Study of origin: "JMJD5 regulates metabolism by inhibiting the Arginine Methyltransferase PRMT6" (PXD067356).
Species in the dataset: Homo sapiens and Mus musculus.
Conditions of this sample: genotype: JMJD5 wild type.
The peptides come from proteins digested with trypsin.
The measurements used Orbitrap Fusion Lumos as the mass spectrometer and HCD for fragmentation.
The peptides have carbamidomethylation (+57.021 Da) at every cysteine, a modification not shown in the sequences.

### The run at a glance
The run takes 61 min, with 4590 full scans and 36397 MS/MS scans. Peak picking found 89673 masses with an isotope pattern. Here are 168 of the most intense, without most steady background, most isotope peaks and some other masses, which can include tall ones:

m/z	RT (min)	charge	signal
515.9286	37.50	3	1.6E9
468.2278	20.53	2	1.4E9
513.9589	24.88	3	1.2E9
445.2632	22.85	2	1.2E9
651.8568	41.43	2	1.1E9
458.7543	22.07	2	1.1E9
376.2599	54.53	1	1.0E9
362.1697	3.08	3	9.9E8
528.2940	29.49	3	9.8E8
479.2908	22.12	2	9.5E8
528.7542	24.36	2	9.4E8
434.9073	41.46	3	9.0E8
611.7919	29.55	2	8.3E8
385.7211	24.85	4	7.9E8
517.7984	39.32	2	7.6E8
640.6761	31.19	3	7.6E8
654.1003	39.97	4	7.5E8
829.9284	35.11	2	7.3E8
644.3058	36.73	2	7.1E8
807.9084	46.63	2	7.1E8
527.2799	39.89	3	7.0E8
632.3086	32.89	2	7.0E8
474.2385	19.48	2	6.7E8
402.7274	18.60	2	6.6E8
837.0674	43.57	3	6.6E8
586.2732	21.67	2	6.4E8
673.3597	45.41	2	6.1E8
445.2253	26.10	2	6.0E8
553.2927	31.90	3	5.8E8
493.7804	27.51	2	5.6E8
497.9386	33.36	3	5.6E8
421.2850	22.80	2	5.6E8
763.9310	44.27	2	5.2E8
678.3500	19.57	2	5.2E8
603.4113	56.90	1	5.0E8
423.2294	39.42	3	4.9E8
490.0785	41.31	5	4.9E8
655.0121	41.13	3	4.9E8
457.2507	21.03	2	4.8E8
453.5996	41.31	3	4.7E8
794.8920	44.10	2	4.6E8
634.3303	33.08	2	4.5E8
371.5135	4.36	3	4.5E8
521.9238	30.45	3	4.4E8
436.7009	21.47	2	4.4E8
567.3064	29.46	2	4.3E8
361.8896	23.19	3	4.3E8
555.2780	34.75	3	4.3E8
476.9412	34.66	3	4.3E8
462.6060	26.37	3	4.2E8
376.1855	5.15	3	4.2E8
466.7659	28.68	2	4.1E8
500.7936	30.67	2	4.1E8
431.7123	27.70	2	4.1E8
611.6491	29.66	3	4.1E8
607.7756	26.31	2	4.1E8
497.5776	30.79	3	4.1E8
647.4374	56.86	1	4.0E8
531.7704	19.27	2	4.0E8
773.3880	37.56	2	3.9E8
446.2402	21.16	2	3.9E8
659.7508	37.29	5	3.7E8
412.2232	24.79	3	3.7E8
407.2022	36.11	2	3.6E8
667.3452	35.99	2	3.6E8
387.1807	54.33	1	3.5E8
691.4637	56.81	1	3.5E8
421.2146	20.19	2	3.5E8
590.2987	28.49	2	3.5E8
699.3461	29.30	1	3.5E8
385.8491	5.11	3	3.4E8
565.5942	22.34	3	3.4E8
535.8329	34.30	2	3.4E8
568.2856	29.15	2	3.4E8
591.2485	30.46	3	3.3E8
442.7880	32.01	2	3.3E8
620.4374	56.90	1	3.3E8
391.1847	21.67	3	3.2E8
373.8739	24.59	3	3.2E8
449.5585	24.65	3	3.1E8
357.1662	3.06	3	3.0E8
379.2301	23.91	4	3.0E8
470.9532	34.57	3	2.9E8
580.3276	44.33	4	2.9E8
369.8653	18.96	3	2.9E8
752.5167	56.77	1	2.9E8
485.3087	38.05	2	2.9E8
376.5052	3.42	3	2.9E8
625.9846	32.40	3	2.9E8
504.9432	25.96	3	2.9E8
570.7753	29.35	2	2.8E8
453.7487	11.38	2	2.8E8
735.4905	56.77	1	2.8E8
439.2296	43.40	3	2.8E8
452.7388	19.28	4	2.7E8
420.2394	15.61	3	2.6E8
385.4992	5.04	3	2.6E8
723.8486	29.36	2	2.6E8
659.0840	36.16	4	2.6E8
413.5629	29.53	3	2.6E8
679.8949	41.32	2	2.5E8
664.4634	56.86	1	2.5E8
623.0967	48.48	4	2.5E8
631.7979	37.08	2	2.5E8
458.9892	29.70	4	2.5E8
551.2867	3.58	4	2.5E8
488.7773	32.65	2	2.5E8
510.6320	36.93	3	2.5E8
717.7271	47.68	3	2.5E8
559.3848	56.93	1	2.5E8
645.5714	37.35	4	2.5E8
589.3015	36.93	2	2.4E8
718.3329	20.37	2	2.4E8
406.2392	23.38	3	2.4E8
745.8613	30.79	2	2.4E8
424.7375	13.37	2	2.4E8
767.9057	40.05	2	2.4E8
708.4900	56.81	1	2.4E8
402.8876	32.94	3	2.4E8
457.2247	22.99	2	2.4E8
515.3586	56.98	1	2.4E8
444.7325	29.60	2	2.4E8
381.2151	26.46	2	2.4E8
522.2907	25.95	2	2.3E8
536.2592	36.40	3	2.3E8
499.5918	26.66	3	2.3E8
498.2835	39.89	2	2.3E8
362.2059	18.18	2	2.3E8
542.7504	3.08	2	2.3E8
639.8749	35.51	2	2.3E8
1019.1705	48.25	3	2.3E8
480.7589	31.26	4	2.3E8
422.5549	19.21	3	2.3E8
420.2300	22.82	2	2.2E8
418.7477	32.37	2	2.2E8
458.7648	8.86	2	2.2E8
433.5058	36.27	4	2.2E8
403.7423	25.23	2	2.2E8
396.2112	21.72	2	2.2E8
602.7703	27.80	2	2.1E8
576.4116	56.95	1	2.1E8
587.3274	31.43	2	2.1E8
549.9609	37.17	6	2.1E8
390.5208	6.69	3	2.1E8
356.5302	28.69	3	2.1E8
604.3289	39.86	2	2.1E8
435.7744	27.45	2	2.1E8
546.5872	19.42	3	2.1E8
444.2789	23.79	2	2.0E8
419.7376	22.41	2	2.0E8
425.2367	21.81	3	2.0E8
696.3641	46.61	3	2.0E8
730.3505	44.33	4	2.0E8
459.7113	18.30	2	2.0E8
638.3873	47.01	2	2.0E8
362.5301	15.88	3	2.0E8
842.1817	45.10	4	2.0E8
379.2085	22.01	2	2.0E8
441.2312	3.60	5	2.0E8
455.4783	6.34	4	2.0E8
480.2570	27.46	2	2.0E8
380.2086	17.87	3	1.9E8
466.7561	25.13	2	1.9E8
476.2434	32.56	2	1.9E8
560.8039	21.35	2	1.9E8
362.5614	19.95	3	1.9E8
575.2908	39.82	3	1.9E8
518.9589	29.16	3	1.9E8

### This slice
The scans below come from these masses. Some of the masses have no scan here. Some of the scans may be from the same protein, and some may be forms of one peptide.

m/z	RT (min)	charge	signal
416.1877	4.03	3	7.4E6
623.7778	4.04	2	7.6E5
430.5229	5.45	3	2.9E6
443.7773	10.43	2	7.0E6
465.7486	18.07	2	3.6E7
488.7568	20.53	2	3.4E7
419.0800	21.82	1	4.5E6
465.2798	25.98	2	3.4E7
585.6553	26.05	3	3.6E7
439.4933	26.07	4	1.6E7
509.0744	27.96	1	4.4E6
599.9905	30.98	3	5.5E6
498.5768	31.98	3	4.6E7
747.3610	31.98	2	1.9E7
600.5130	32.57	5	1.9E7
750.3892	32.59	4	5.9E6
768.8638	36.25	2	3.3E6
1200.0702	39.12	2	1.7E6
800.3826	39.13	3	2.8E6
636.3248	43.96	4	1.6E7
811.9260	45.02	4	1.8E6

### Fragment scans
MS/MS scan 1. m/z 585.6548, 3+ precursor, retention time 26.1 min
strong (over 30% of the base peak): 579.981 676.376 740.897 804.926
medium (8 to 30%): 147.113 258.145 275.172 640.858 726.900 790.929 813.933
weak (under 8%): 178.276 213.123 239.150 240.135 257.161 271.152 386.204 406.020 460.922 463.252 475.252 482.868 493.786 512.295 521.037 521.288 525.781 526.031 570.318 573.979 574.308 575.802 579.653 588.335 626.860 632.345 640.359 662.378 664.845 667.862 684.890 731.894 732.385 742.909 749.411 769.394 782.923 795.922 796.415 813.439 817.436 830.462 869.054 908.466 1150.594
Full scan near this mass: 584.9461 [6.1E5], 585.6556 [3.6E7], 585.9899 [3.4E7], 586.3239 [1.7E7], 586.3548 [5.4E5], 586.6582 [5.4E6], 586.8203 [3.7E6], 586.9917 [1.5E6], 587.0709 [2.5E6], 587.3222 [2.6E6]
First choice: NRQLQERLELAEQK (prob. 99%)
Source protein: Liprin-alpha-1 (PPFIA1, Q13136) (or a close relative)
What each peak is:
y1 147.11
y2-H2O 257.16
y2-NH3 258.15
b2 271.15
y2 275.17
y3-H2O 386.20
b7 2+ 463.25
y4 475.25
y8 2+ 493.79
b4 512.30
b9-NH3 2+ 575.80
prec-H2O 3+ 579.65
prec-NH3 3+ 579.98
y5 588.34
b10-NH3 2+ 632.35
b5 640.36
b10 2+ 640.86
b11-NH3 2+ 667.86
b11 2+ 676.38
b12-H2O 2+ 731.89
b12-NH3 2+ 732.39
b12 2+ 740.90
y12 2+ 742.91
b6 769.39
b13-H2O 2+ 795.92
b13-NH3 2+ 796.42
b13 2+ 804.93
y7-NH3 813.44
y7 830.46
b7-NH3 908.47
b9-NH3 1150.59

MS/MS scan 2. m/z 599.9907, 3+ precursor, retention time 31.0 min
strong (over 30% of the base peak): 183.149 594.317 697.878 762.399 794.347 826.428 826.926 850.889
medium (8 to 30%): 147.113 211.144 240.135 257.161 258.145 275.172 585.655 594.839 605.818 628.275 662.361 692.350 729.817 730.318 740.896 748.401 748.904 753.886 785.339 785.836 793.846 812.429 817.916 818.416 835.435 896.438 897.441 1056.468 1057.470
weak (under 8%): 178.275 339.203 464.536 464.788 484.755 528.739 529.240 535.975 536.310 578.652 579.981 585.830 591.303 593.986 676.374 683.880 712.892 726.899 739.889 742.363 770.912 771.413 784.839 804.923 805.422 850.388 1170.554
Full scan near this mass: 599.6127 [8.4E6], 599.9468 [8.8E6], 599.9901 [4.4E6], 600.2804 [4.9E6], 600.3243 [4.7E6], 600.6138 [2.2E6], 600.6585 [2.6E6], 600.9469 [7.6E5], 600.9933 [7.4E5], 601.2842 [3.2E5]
First choice: [+43.0058]-NRQLQERLELAEQK (prob. 30%); other (prob. 70%)
Source protein: Liprin-alpha-1 (PPFIA1, Q13136) (or a close relative), if the peptide is right
What each peak is:
y1 147.11
y2-H2O 257.16
y2-NH3 258.15
y2 275.17
b7 2+ 484.76
prec-H2O 3+ 593.99
prec-NH3 3+ 594.32
b9 2+ 605.82
b10 2+ 662.36
b11 2+ 697.88
b12-NH3 2+ 753.89
b12 2+ 762.40
b13-NH3 2+ 817.92
b13-NH3 2+ 13C 818.42
b13 2+ 826.43
b13 2+ 13C 826.93

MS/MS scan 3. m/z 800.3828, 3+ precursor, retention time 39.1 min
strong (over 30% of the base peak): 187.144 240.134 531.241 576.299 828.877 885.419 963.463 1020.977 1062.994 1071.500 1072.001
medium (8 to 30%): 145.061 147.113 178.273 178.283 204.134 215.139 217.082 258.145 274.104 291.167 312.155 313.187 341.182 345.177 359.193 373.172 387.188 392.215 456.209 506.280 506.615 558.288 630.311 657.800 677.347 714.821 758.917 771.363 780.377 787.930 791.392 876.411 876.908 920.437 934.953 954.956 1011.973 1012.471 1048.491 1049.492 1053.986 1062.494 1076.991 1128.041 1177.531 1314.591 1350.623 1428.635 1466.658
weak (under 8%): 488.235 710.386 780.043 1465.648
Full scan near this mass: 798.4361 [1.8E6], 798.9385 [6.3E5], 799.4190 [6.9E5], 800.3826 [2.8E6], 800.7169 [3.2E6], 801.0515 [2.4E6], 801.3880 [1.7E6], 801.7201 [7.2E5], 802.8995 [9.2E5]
First choice: [+43.0058]-TLTDGVLDINHEQENTPSTSGK (prob. 85%); other (prob. 15%)
Source protein: Liprin-alpha-1 (PPFIA1, Q13136)
What each peak is:
b1 145.06
y1 147.11
internal-LT-CO 187.14
y2 204.13
internal-LT 215.14
internal-TD 217.08
b2-H2O 240.13
b2 258.15
internal-TDG 274.10
y3 291.17
b3-H2O 341.18
b3 359.19
internal-TDGV 373.17
internal-LTDG 387.19
y4 392.22
b4-H2O 456.21
b5 531.24
y6-H2O 558.29
y6 576.30
b6 630.31
y12 2+ 657.80
y7 677.35
y13 2+ 714.82
y14 2+ 771.36
y8 791.39
y15 2+ 828.88
y16-H2O 2+ 876.41
y16-NH3 2+ 876.91
y16 2+ 885.42
y9 920.44
y17 2+ 934.95
y18-NH3 2+ 954.96
y18 2+ 963.46
y19-H2O 2+ 1011.97
y19-NH3 2+ 1012.47
y19 2+ 1020.98
y10 1048.49
y10 13C 1049.49
y20-H2O 2+ 1062.49
y20-NH3 2+ 1062.99
y20 2+ 1071.50
y20 2+ 13C 1072.00
y21 2+ 1128.04
y11 1177.53
y12 1314.59
y13 1428.64

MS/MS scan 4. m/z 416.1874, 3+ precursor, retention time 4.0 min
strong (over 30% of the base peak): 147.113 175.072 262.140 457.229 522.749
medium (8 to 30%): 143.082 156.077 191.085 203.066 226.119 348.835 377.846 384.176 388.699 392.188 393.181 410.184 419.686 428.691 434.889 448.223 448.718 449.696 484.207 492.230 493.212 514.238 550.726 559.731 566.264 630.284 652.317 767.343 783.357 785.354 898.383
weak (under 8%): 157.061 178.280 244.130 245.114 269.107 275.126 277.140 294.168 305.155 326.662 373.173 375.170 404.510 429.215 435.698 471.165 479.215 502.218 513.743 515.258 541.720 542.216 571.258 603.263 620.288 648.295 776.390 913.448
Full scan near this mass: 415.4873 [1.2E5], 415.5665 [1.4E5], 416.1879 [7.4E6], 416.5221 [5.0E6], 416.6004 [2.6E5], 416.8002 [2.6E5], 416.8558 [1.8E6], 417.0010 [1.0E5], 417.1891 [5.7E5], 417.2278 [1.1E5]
First choice: DSMHRQTEDK (prob. 99%)
Source protein: Liprin-alpha-1 (PPFIA1, Q13136)
What each peak is:
y1 147.11
a2 175.07
b2 203.07
y2-H2O 244.13
y2-NH3 245.11
y2 262.14
internal-MH 269.11
internal-HR 294.17
y7 3+ 305.16
y8 3+ 348.84
y3-H2O 373.17
y9 3+ 377.85
y6 2+ 388.70
prec-H2O 3+ 410.18
b7-H2O 2+ 419.69
b7 2+ 428.69
y7-H2O 2+ 448.22
y7-NH3 2+ 448.72
y7 2+ 457.23
b4 471.17
b8-H2O 2+ 484.21
y4 492.23
b8 2+ 493.21
y8-H2O 2+ 513.74
y8-NH3 2+ 514.24
internal-RQTE 515.26
y8 2+ 522.75
b9-H2O 2+ 541.72
b9-NH3 2+ 542.22
b9 2+ 550.73
y9 2+ 566.26
y5-NH3 603.26
y5 620.29
y6 776.39
y7 913.45

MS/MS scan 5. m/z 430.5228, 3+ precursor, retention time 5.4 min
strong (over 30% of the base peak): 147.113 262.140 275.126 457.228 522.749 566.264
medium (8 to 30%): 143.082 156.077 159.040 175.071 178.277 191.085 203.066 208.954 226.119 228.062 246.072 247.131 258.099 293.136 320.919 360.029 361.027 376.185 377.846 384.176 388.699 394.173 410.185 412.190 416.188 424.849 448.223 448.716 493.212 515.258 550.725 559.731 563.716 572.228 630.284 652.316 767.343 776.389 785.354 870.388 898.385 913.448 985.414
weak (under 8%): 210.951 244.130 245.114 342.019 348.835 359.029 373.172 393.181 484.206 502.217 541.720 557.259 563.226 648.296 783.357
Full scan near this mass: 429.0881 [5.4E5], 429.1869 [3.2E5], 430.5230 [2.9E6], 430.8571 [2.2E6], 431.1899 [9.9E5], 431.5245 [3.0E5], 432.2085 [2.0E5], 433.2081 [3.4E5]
Against scan 4, the neutral mass is about 43.01 Da heavier. The peaks in common include scan 4's y6, y6 2+, y7, y7 2+, y8 2+, y8 3+, y9 2+ and y9 3+. Shifted by that mass, divided by the ion's charge: scan 4's b2 to 246.07, b9 2+ to 572.23.
First choice: [+43.0058]-DSMHRQTEDK (prob. 90%)
Source protein: Liprin-alpha-1 (PPFIA1, Q13136)
What each peak is:
y1 147.11
b1 159.04
b2-H2O 228.06
y2-H2O 244.13
y2-NH3 245.11
b2 246.07
y2 262.14
y8 3+ 348.84
y3-H2O 373.17
y9 3+ 377.85
y6 2+ 388.70
prec-NH3 3+ 424.85
y7-H2O 2+ 448.22
y7-NH3 2+ 448.72
y7 2+ 457.23
internal-RQTE 515.26
y8 2+ 522.75
y9-H2O 2+ 557.26
b9-H2O 2+ 563.23
b9-NH3 2+ 563.72
y9 2+ 566.26
b9 2+ 572.23
y6 776.39
y7 913.45

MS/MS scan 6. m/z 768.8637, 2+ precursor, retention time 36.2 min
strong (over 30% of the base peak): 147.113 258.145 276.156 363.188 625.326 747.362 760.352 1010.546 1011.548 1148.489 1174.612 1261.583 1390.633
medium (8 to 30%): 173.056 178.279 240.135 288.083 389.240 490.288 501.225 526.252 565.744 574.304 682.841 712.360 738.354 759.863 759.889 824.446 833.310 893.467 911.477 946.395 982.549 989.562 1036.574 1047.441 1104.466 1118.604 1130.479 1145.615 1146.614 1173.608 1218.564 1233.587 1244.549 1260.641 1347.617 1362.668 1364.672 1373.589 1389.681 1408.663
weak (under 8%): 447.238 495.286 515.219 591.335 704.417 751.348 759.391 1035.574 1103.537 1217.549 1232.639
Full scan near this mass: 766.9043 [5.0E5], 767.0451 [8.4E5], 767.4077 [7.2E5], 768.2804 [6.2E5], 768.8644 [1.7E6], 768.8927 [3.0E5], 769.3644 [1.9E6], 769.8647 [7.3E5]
First choice: [+43.0058]-EDMEERITTLEK (prob. 90%)
Source protein: Liprin-alpha-1 (PPFIA1, Q13136) (or a close relative)
What each peak is:
y1 147.11
b1 173.06
y2-H2O 258.15
y2 276.16
b2 288.08
y3 389.24
y4 490.29
y8 2+ 495.29
b8-H2O 2+ 515.22
b9-H2O 2+ 565.74
y5-NH3 574.30
y5 591.34
y10 2+ 625.33
y11 2+ 682.84
y6 704.42
prec-H2O 2+ 759.86
prec-NH3 2+ 760.35
b6 833.31
b7 946.40
y8 989.56
b8 1047.44
y9 1118.60
b9-H2O 1130.48
b9 1148.49
b10-NH3 1244.55
b10 1261.58
y11 1364.67
b11-NH3 1373.59

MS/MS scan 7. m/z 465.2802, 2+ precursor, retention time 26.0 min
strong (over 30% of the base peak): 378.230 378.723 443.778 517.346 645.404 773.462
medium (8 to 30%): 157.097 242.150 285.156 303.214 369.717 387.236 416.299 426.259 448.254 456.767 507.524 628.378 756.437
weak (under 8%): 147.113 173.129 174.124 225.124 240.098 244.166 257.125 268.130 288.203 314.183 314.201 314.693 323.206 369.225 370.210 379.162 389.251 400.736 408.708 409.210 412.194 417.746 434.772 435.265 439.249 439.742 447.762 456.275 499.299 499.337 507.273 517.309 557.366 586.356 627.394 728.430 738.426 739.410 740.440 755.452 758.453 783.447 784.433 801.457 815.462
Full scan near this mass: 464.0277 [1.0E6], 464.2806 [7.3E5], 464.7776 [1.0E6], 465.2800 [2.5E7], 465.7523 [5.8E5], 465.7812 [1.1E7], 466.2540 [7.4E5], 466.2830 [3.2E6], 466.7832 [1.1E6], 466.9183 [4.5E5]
First choice: [+43.0058]-LQQTLRK (prob. 80%); other (prob. 20%)
Source protein: Liprin-alpha-1 (PPFIA1, Q13136), if the peptide is right
What each peak is:
y1 147.11
b1 157.10
internal-QQ 257.13
b2-NH3 268.13
b2 285.16
y2 303.21
y5-H2O 2+ 314.20
y5-NH3 2+ 314.69
y5 2+ 323.21
y6-H2O 2+ 378.23
y6-NH3 2+ 378.72
y6 2+ 387.24
y3 416.30
prec-H2O 2+ 456.28
prec-NH3 2+ 456.77
internal-QTLR 499.30
y4-H2O 499.34
y4 517.35
y5-H2O 627.39
y5-NH3 628.38
y5 645.40
y6-H2O 755.45
y6-NH3 756.44
y6 773.46
b6 783.45

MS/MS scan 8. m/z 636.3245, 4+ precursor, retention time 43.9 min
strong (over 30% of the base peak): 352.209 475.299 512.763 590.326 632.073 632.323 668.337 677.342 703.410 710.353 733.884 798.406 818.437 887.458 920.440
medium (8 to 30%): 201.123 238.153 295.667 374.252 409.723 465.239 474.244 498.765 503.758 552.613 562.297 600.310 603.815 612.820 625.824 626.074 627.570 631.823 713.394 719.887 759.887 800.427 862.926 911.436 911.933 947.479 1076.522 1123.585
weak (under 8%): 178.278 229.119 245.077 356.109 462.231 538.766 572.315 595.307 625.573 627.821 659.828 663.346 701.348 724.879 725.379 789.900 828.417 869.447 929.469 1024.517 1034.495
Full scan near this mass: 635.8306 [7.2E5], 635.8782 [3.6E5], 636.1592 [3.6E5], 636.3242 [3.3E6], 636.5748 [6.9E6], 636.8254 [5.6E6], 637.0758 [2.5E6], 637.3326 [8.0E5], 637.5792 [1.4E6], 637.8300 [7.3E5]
First choice: [+43.0058]-ERLASLSSHVTELEEDLDTARK (prob. 75%); other (prob. 25%)
Source protein: Liprin-alpha-1 (PPFIA1, Q13136), if the peptide is right
What each peak is:
internal-SL 201.12
internal-DL 229.12
y4 2+ 238.15
internal-ED 245.08
y5 2+ 295.67
y6 2+ 352.21
y3 374.25
y7 2+ 409.72
y8-H2O 2+ 465.24
y8 2+ 474.24
y4 475.30
b9-H2O 2+ 503.76
b9 2+ 512.76
y9 2+ 538.77
y14 3+ 552.61
b10 2+ 562.30
y5-H2O 572.32
y5 590.33
y10 2+ 595.31
b5 600.31
b11-H2O 2+ 603.82
b11 2+ 612.82
prec-H2O 4+ 631.82
prec-NH3 4+ 632.07
prec-NH3 4+ 13C 632.32
y11 2+ 659.83
b12-H2O 2+ 668.34
b12 2+ 677.34
y12-H2O 2+ 701.35
y6 703.41
y12 2+ 710.35
b6 713.39
b13-H2O 2+ 724.88
b13-H2O 2+ 13C 725.38
b13 2+ 733.88
y13 2+ 759.89
b14-NH3 2+ 789.90
b14 2+ 798.41
b7 800.43
y7 818.44
y14 2+ 828.42
b15 2+ 862.93
b8-H2O 869.45
b8 887.46
b16-H2O 2+ 911.44
b16-NH3 2+ 911.93
b16 2+ 920.44
y8-H2O 929.47
y8 947.48
b9 1024.52
b18 2+ 1034.50
y9 1076.52
b10 1123.59

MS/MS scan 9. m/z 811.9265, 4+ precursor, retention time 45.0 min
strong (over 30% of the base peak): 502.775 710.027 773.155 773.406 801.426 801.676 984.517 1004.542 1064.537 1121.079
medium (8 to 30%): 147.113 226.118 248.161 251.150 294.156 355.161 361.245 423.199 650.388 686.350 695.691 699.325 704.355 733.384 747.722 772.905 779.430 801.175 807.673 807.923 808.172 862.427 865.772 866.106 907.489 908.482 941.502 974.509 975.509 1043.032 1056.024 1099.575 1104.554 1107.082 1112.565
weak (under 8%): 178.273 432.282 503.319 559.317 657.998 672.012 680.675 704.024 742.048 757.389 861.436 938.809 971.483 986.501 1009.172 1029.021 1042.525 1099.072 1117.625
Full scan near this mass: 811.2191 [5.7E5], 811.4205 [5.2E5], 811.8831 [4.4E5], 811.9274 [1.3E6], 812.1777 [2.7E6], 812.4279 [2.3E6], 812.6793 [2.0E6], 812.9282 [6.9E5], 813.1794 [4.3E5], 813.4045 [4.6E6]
First choice: [+43.0058]-LHEVGHERDSLQRQLNTALPQEFAALTK (prob. 85%); other (prob. 15%)
Source protein: Liprin-alpha-1 (PPFIA1, Q13136)
What each peak is:
y1 147.11
internal-PQ 226.12
y2 248.16
b2 294.16
internal-PQE 355.16
y3 361.25
b3 423.20
y4 432.28
y9 2+ 502.78
y5 503.32
y10 2+ 559.32
y6 650.39
b17 3+ 686.35
b18 3+ 710.03
b19 3+ 747.72
y27 4+ 772.91
y27 4+ 13C 773.16
y27 4+ 13C2 773.41
y7 779.43
prec-NH3 4+ 807.67
prec-NH3 4+ 13C 807.92
prec-NH3 4+ 13C2 808.17
b22 3+ 865.77
b22 3+ 13C 866.11
y8 907.49
y24 3+ 908.48
y25 3+ 941.50
y26 3+ 984.52
y9 1004.54
b17 2+ 1029.02
b18-NH3 2+ 1056.02
b18 2+ 1064.54
b19-NH3 2+ 1112.57
y10 1117.63
b19 2+ 1121.08

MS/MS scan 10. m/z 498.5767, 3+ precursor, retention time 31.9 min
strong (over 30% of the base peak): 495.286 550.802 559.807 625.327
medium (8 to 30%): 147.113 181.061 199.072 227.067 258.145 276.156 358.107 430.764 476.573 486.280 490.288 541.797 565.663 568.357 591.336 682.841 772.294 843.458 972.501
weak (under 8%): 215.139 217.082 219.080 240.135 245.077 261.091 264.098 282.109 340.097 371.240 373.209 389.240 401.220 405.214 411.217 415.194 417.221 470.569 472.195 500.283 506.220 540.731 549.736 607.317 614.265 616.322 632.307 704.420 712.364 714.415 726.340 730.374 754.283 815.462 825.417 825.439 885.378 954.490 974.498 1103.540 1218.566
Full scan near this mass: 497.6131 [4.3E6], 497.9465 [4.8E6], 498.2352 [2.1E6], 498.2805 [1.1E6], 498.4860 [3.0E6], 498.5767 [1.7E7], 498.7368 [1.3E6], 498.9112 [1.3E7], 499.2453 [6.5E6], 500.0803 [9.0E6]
Against scan 6, the neutral mass is about 43.00 Da lighter. The peaks in common include that scan's y2, y3, y4, y5, y6, y8 2+, y10 2+ and y11 2+. Moved by the same mass: that scan's b2 to 245.08, b10 to 1218.57.
First choice: EDMEERITTLEK (prob. 99%)
Source protein: Liprin-alpha-1 (PPFIA1, Q13136) (or a close relative)
What each peak is:
y1 147.11
internal-IT 215.14
a2 217.08
b2-H2O 227.07
b2 245.08
y2-H2O 258.15
internal-ME 261.09
y2 276.16
b3-H2O 358.11
internal-RIT 371.24
y3 389.24
internal-EER 415.19
y10 3+ 417.22
y7 2+ 430.76
y8-H2O 2+ 486.28
y4 490.29
y8 2+ 495.29
internal-ERIT 500.28
y9-H2O 2+ 550.80
y9 2+ 559.81
y5 591.34
y10-H2O 2+ 616.32
y10 2+ 625.33
y11 2+ 682.84
y6 704.42
b6-H2O 772.29
b7-H2O 885.38
b10 1218.57

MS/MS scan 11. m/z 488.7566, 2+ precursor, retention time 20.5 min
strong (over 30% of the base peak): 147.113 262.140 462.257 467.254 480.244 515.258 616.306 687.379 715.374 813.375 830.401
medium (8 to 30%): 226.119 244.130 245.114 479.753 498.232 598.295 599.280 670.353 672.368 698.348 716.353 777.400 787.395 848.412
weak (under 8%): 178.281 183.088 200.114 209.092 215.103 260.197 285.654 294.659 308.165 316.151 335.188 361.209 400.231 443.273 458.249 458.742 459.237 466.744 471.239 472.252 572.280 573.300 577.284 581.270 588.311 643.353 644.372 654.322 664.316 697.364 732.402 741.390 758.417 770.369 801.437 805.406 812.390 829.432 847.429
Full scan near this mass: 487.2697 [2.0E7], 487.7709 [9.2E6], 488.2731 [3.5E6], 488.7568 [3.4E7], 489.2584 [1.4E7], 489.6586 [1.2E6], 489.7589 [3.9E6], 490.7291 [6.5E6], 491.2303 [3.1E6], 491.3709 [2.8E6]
First choice: [+43.0058]-RLSDTVDK (prob. 90%)
Source protein: Liprin-alpha-1 (PPFIA1, Q13136)
What each peak is:
y1 147.11
b1 200.11
internal-VD 215.10
y2-H2O 244.13
y2-NH3 245.11
y2 262.14
internal-LSD 316.15
y3 361.21
b3 400.23
y4 462.26
prec-H2O 2+ 479.75
prec-NH3 2+ 480.24
b4-NH3 498.23
b4 515.26
y5 577.28
a5 588.31
b5-H2O 598.30
b5-NH3 599.28
b5 616.31
y6 664.32
a6 687.38
b6-H2O 697.36
b6-NH3 698.35
b6 715.37
y7 777.40
b7-H2O 812.39
b7-NH3 813.38
b7 830.40

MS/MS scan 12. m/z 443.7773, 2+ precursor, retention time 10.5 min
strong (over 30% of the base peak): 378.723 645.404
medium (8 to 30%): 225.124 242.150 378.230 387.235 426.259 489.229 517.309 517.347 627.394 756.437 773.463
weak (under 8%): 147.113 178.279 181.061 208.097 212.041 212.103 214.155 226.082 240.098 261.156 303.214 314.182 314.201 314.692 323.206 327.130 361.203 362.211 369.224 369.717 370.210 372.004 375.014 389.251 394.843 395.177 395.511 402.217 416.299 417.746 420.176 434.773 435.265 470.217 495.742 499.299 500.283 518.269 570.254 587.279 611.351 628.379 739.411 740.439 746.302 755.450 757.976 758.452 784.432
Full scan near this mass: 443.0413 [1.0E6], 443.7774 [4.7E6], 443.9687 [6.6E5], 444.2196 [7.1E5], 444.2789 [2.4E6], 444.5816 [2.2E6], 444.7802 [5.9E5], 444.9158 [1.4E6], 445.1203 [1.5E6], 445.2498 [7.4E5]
First choice: LQQTLRK (prob. 99%)
Source protein: Liprin-alpha-1 (PPFIA1, Q13136)
What each peak is:
y1 147.11
a2 214.16
b2-NH3 225.12
b2 242.15
y2 303.21
y5-H2O 2+ 314.20
y5-NH3 2+ 314.69
y5 2+ 323.21
b6-NH3 2+ 362.21
b3 370.21
y6-H2O 2+ 378.23
y6-NH3 2+ 378.72
y6 2+ 387.24
y3 416.30
prec-H2O 2+ 434.77
prec-NH3 2+ 435.27
internal-QTLR 499.30
y4 517.35
y5-H2O 627.39
y5-NH3 628.38
y5 645.40
b6 740.44
y6-H2O 755.45
y6-NH3 756.44
y6 773.46

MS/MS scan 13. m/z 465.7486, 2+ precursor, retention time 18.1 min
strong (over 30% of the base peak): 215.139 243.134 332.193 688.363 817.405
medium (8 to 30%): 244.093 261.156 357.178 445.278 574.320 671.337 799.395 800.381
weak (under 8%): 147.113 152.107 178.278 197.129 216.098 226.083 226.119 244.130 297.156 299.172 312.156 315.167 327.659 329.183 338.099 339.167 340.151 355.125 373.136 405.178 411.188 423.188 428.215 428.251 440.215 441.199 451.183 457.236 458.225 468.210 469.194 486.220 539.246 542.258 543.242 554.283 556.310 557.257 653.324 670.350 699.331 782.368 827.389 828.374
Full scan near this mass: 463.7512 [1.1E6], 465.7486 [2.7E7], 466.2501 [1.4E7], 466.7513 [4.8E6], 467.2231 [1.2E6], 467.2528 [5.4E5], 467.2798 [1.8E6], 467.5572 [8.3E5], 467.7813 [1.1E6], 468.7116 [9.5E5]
First choice: LENEIANK (prob. 75%); LENELANK (prob. 25%)
Mass alone cannot separate the I and L versions.
Source protein: Liprin-alpha-1 (PPFIA1, Q13136) (or a close relative)
What each peak is for the leading candidate:
y1 147.11
a2 215.14
internal-EN-CO 216.10
internal-EN-H2O 226.08
b2 243.13
internal-EN 244.09
y2-NH3 244.13
y2 261.16
internal-IAN 299.17
y3-NH3 315.17
a3 329.18
y3 332.19
b3-H2O 339.17
b3-NH3 340.15
internal-ENE-H2O 355.13
b3 357.18
internal-ENE 373.14
internal-NEIA 428.22
y4-NH3 428.25
y4 445.28
prec-NH3 2+ 457.24
a4 458.23
b4-H2O 468.21
b4-NH3 469.19
b4 486.22
y5-H2O 556.31
y5 574.32
y6-NH3 671.34
y6 688.36
y7-H2O 799.40
y7-NH3 800.38
y7 817.41

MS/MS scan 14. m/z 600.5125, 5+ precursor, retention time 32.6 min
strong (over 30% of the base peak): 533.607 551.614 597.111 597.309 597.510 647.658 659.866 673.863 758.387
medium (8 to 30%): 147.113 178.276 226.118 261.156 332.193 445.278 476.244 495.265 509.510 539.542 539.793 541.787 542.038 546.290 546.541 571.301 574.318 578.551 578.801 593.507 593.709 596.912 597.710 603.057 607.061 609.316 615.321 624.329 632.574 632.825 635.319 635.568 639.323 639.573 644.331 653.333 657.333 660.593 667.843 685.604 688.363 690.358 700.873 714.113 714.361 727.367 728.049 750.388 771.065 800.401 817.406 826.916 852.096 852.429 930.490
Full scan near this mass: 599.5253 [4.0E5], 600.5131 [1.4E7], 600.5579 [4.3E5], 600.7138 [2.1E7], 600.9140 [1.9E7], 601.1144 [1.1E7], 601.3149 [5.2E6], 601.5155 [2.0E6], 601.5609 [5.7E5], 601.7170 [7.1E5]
First choice: RYLAAQREATSVHDLNDKLENEIANK (prob. 99%)
Source protein: Liprin-alpha-1 (PPFIA1, Q13136)
What each peak is:
y1 147.11
y2 261.16
y3 332.19
y4 445.28
b13 3+ 495.27
b14 3+ 533.61
y14 3+ 551.61
b15 3+ 571.30
y5 574.32
y10-NH3 2+ 578.80
prec-H2O 5+ 596.91
prec-NH3 5+ 597.11
prec-NH3 5+ 13C 597.31
prec-NH3 5+ 13C2 597.51
prec-NH3 5+ 13C3 597.71
b16 3+ 609.32
b11-H2O 2+ 615.32
b11 2+ 624.33
y11 2+ 644.33
b17 3+ 647.66
b12 2+ 673.86
y6 688.36
b18 3+ 690.36
y12 2+ 700.87
b19 3+ 728.05
prec 4+ 750.39
y13 2+ 758.39
b20 3+ 771.07
y7 817.41
y14 2+ 826.92
b22 3+ 852.10
b22 3+ 13C 852.43
y8 930.49

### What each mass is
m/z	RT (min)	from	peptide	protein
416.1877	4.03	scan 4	DSMHRQTEDK	PPFIA1
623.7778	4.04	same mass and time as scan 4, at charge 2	DSMHRQTEDK	PPFIA1
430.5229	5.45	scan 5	[+43.0058]-DSMHRQTEDK	PPFIA1
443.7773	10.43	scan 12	LQQTLRK	PPFIA1
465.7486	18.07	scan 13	LENEIANK (I or L uncertain)	PPFIA1 (or a close relative)
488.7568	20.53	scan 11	[+43.0058]-RLSDTVDK	PPFIA1
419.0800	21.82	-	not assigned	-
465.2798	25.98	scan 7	[+43.0058]-LQQTLRK (uncertain)	PPFIA1, if the peptide is right
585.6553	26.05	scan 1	NRQLQERLELAEQK	PPFIA1 (or a close relative)
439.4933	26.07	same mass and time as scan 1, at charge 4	NRQLQERLELAEQK	PPFIA1 (or a close relative)
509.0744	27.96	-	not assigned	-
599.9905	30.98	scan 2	[+43.0058]-NRQLQERLELAEQK (only a guess)	PPFIA1 (or a close relative), if the peptide is right
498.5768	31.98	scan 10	EDMEERITTLEK	PPFIA1 (or a close relative)
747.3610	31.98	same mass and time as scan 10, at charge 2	EDMEERITTLEK	PPFIA1 (or a close relative)
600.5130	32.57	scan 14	RYLAAQREATSVHDLNDKLENEIANK	PPFIA1
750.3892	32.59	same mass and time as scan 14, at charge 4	RYLAAQREATSVHDLNDKLENEIANK	PPFIA1
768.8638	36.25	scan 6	[+43.0058]-EDMEERITTLEK	PPFIA1 (or a close relative)
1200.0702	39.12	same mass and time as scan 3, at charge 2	[+43.0058]-TLTDGVLDINHEQENTPSTSGK	PPFIA1
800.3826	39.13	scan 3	[+43.0058]-TLTDGVLDINHEQENTPSTSGK	PPFIA1
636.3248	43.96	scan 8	[+43.0058]-ERLASLSSHVTELEEDLDTARK (uncertain)	PPFIA1, if the peptide is right
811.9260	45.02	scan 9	[+43.0058]-LHEVGHERDSLQRQLNTALPQEFAALTK	PPFIA1

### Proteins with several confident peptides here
- Scans 1, 3, 4, 5, 6, 9, 10, 11, 12, 13 and 14: 9 peptides of Liprin-alpha-1 (PPFIA1, Q13136). These scans cover residues 68-95, 215-236, 316-384 and 446-453 of its 1202 residues. 3 of the peptides could also come from a close relative. Scans 2, 7 and 8 may belong here too.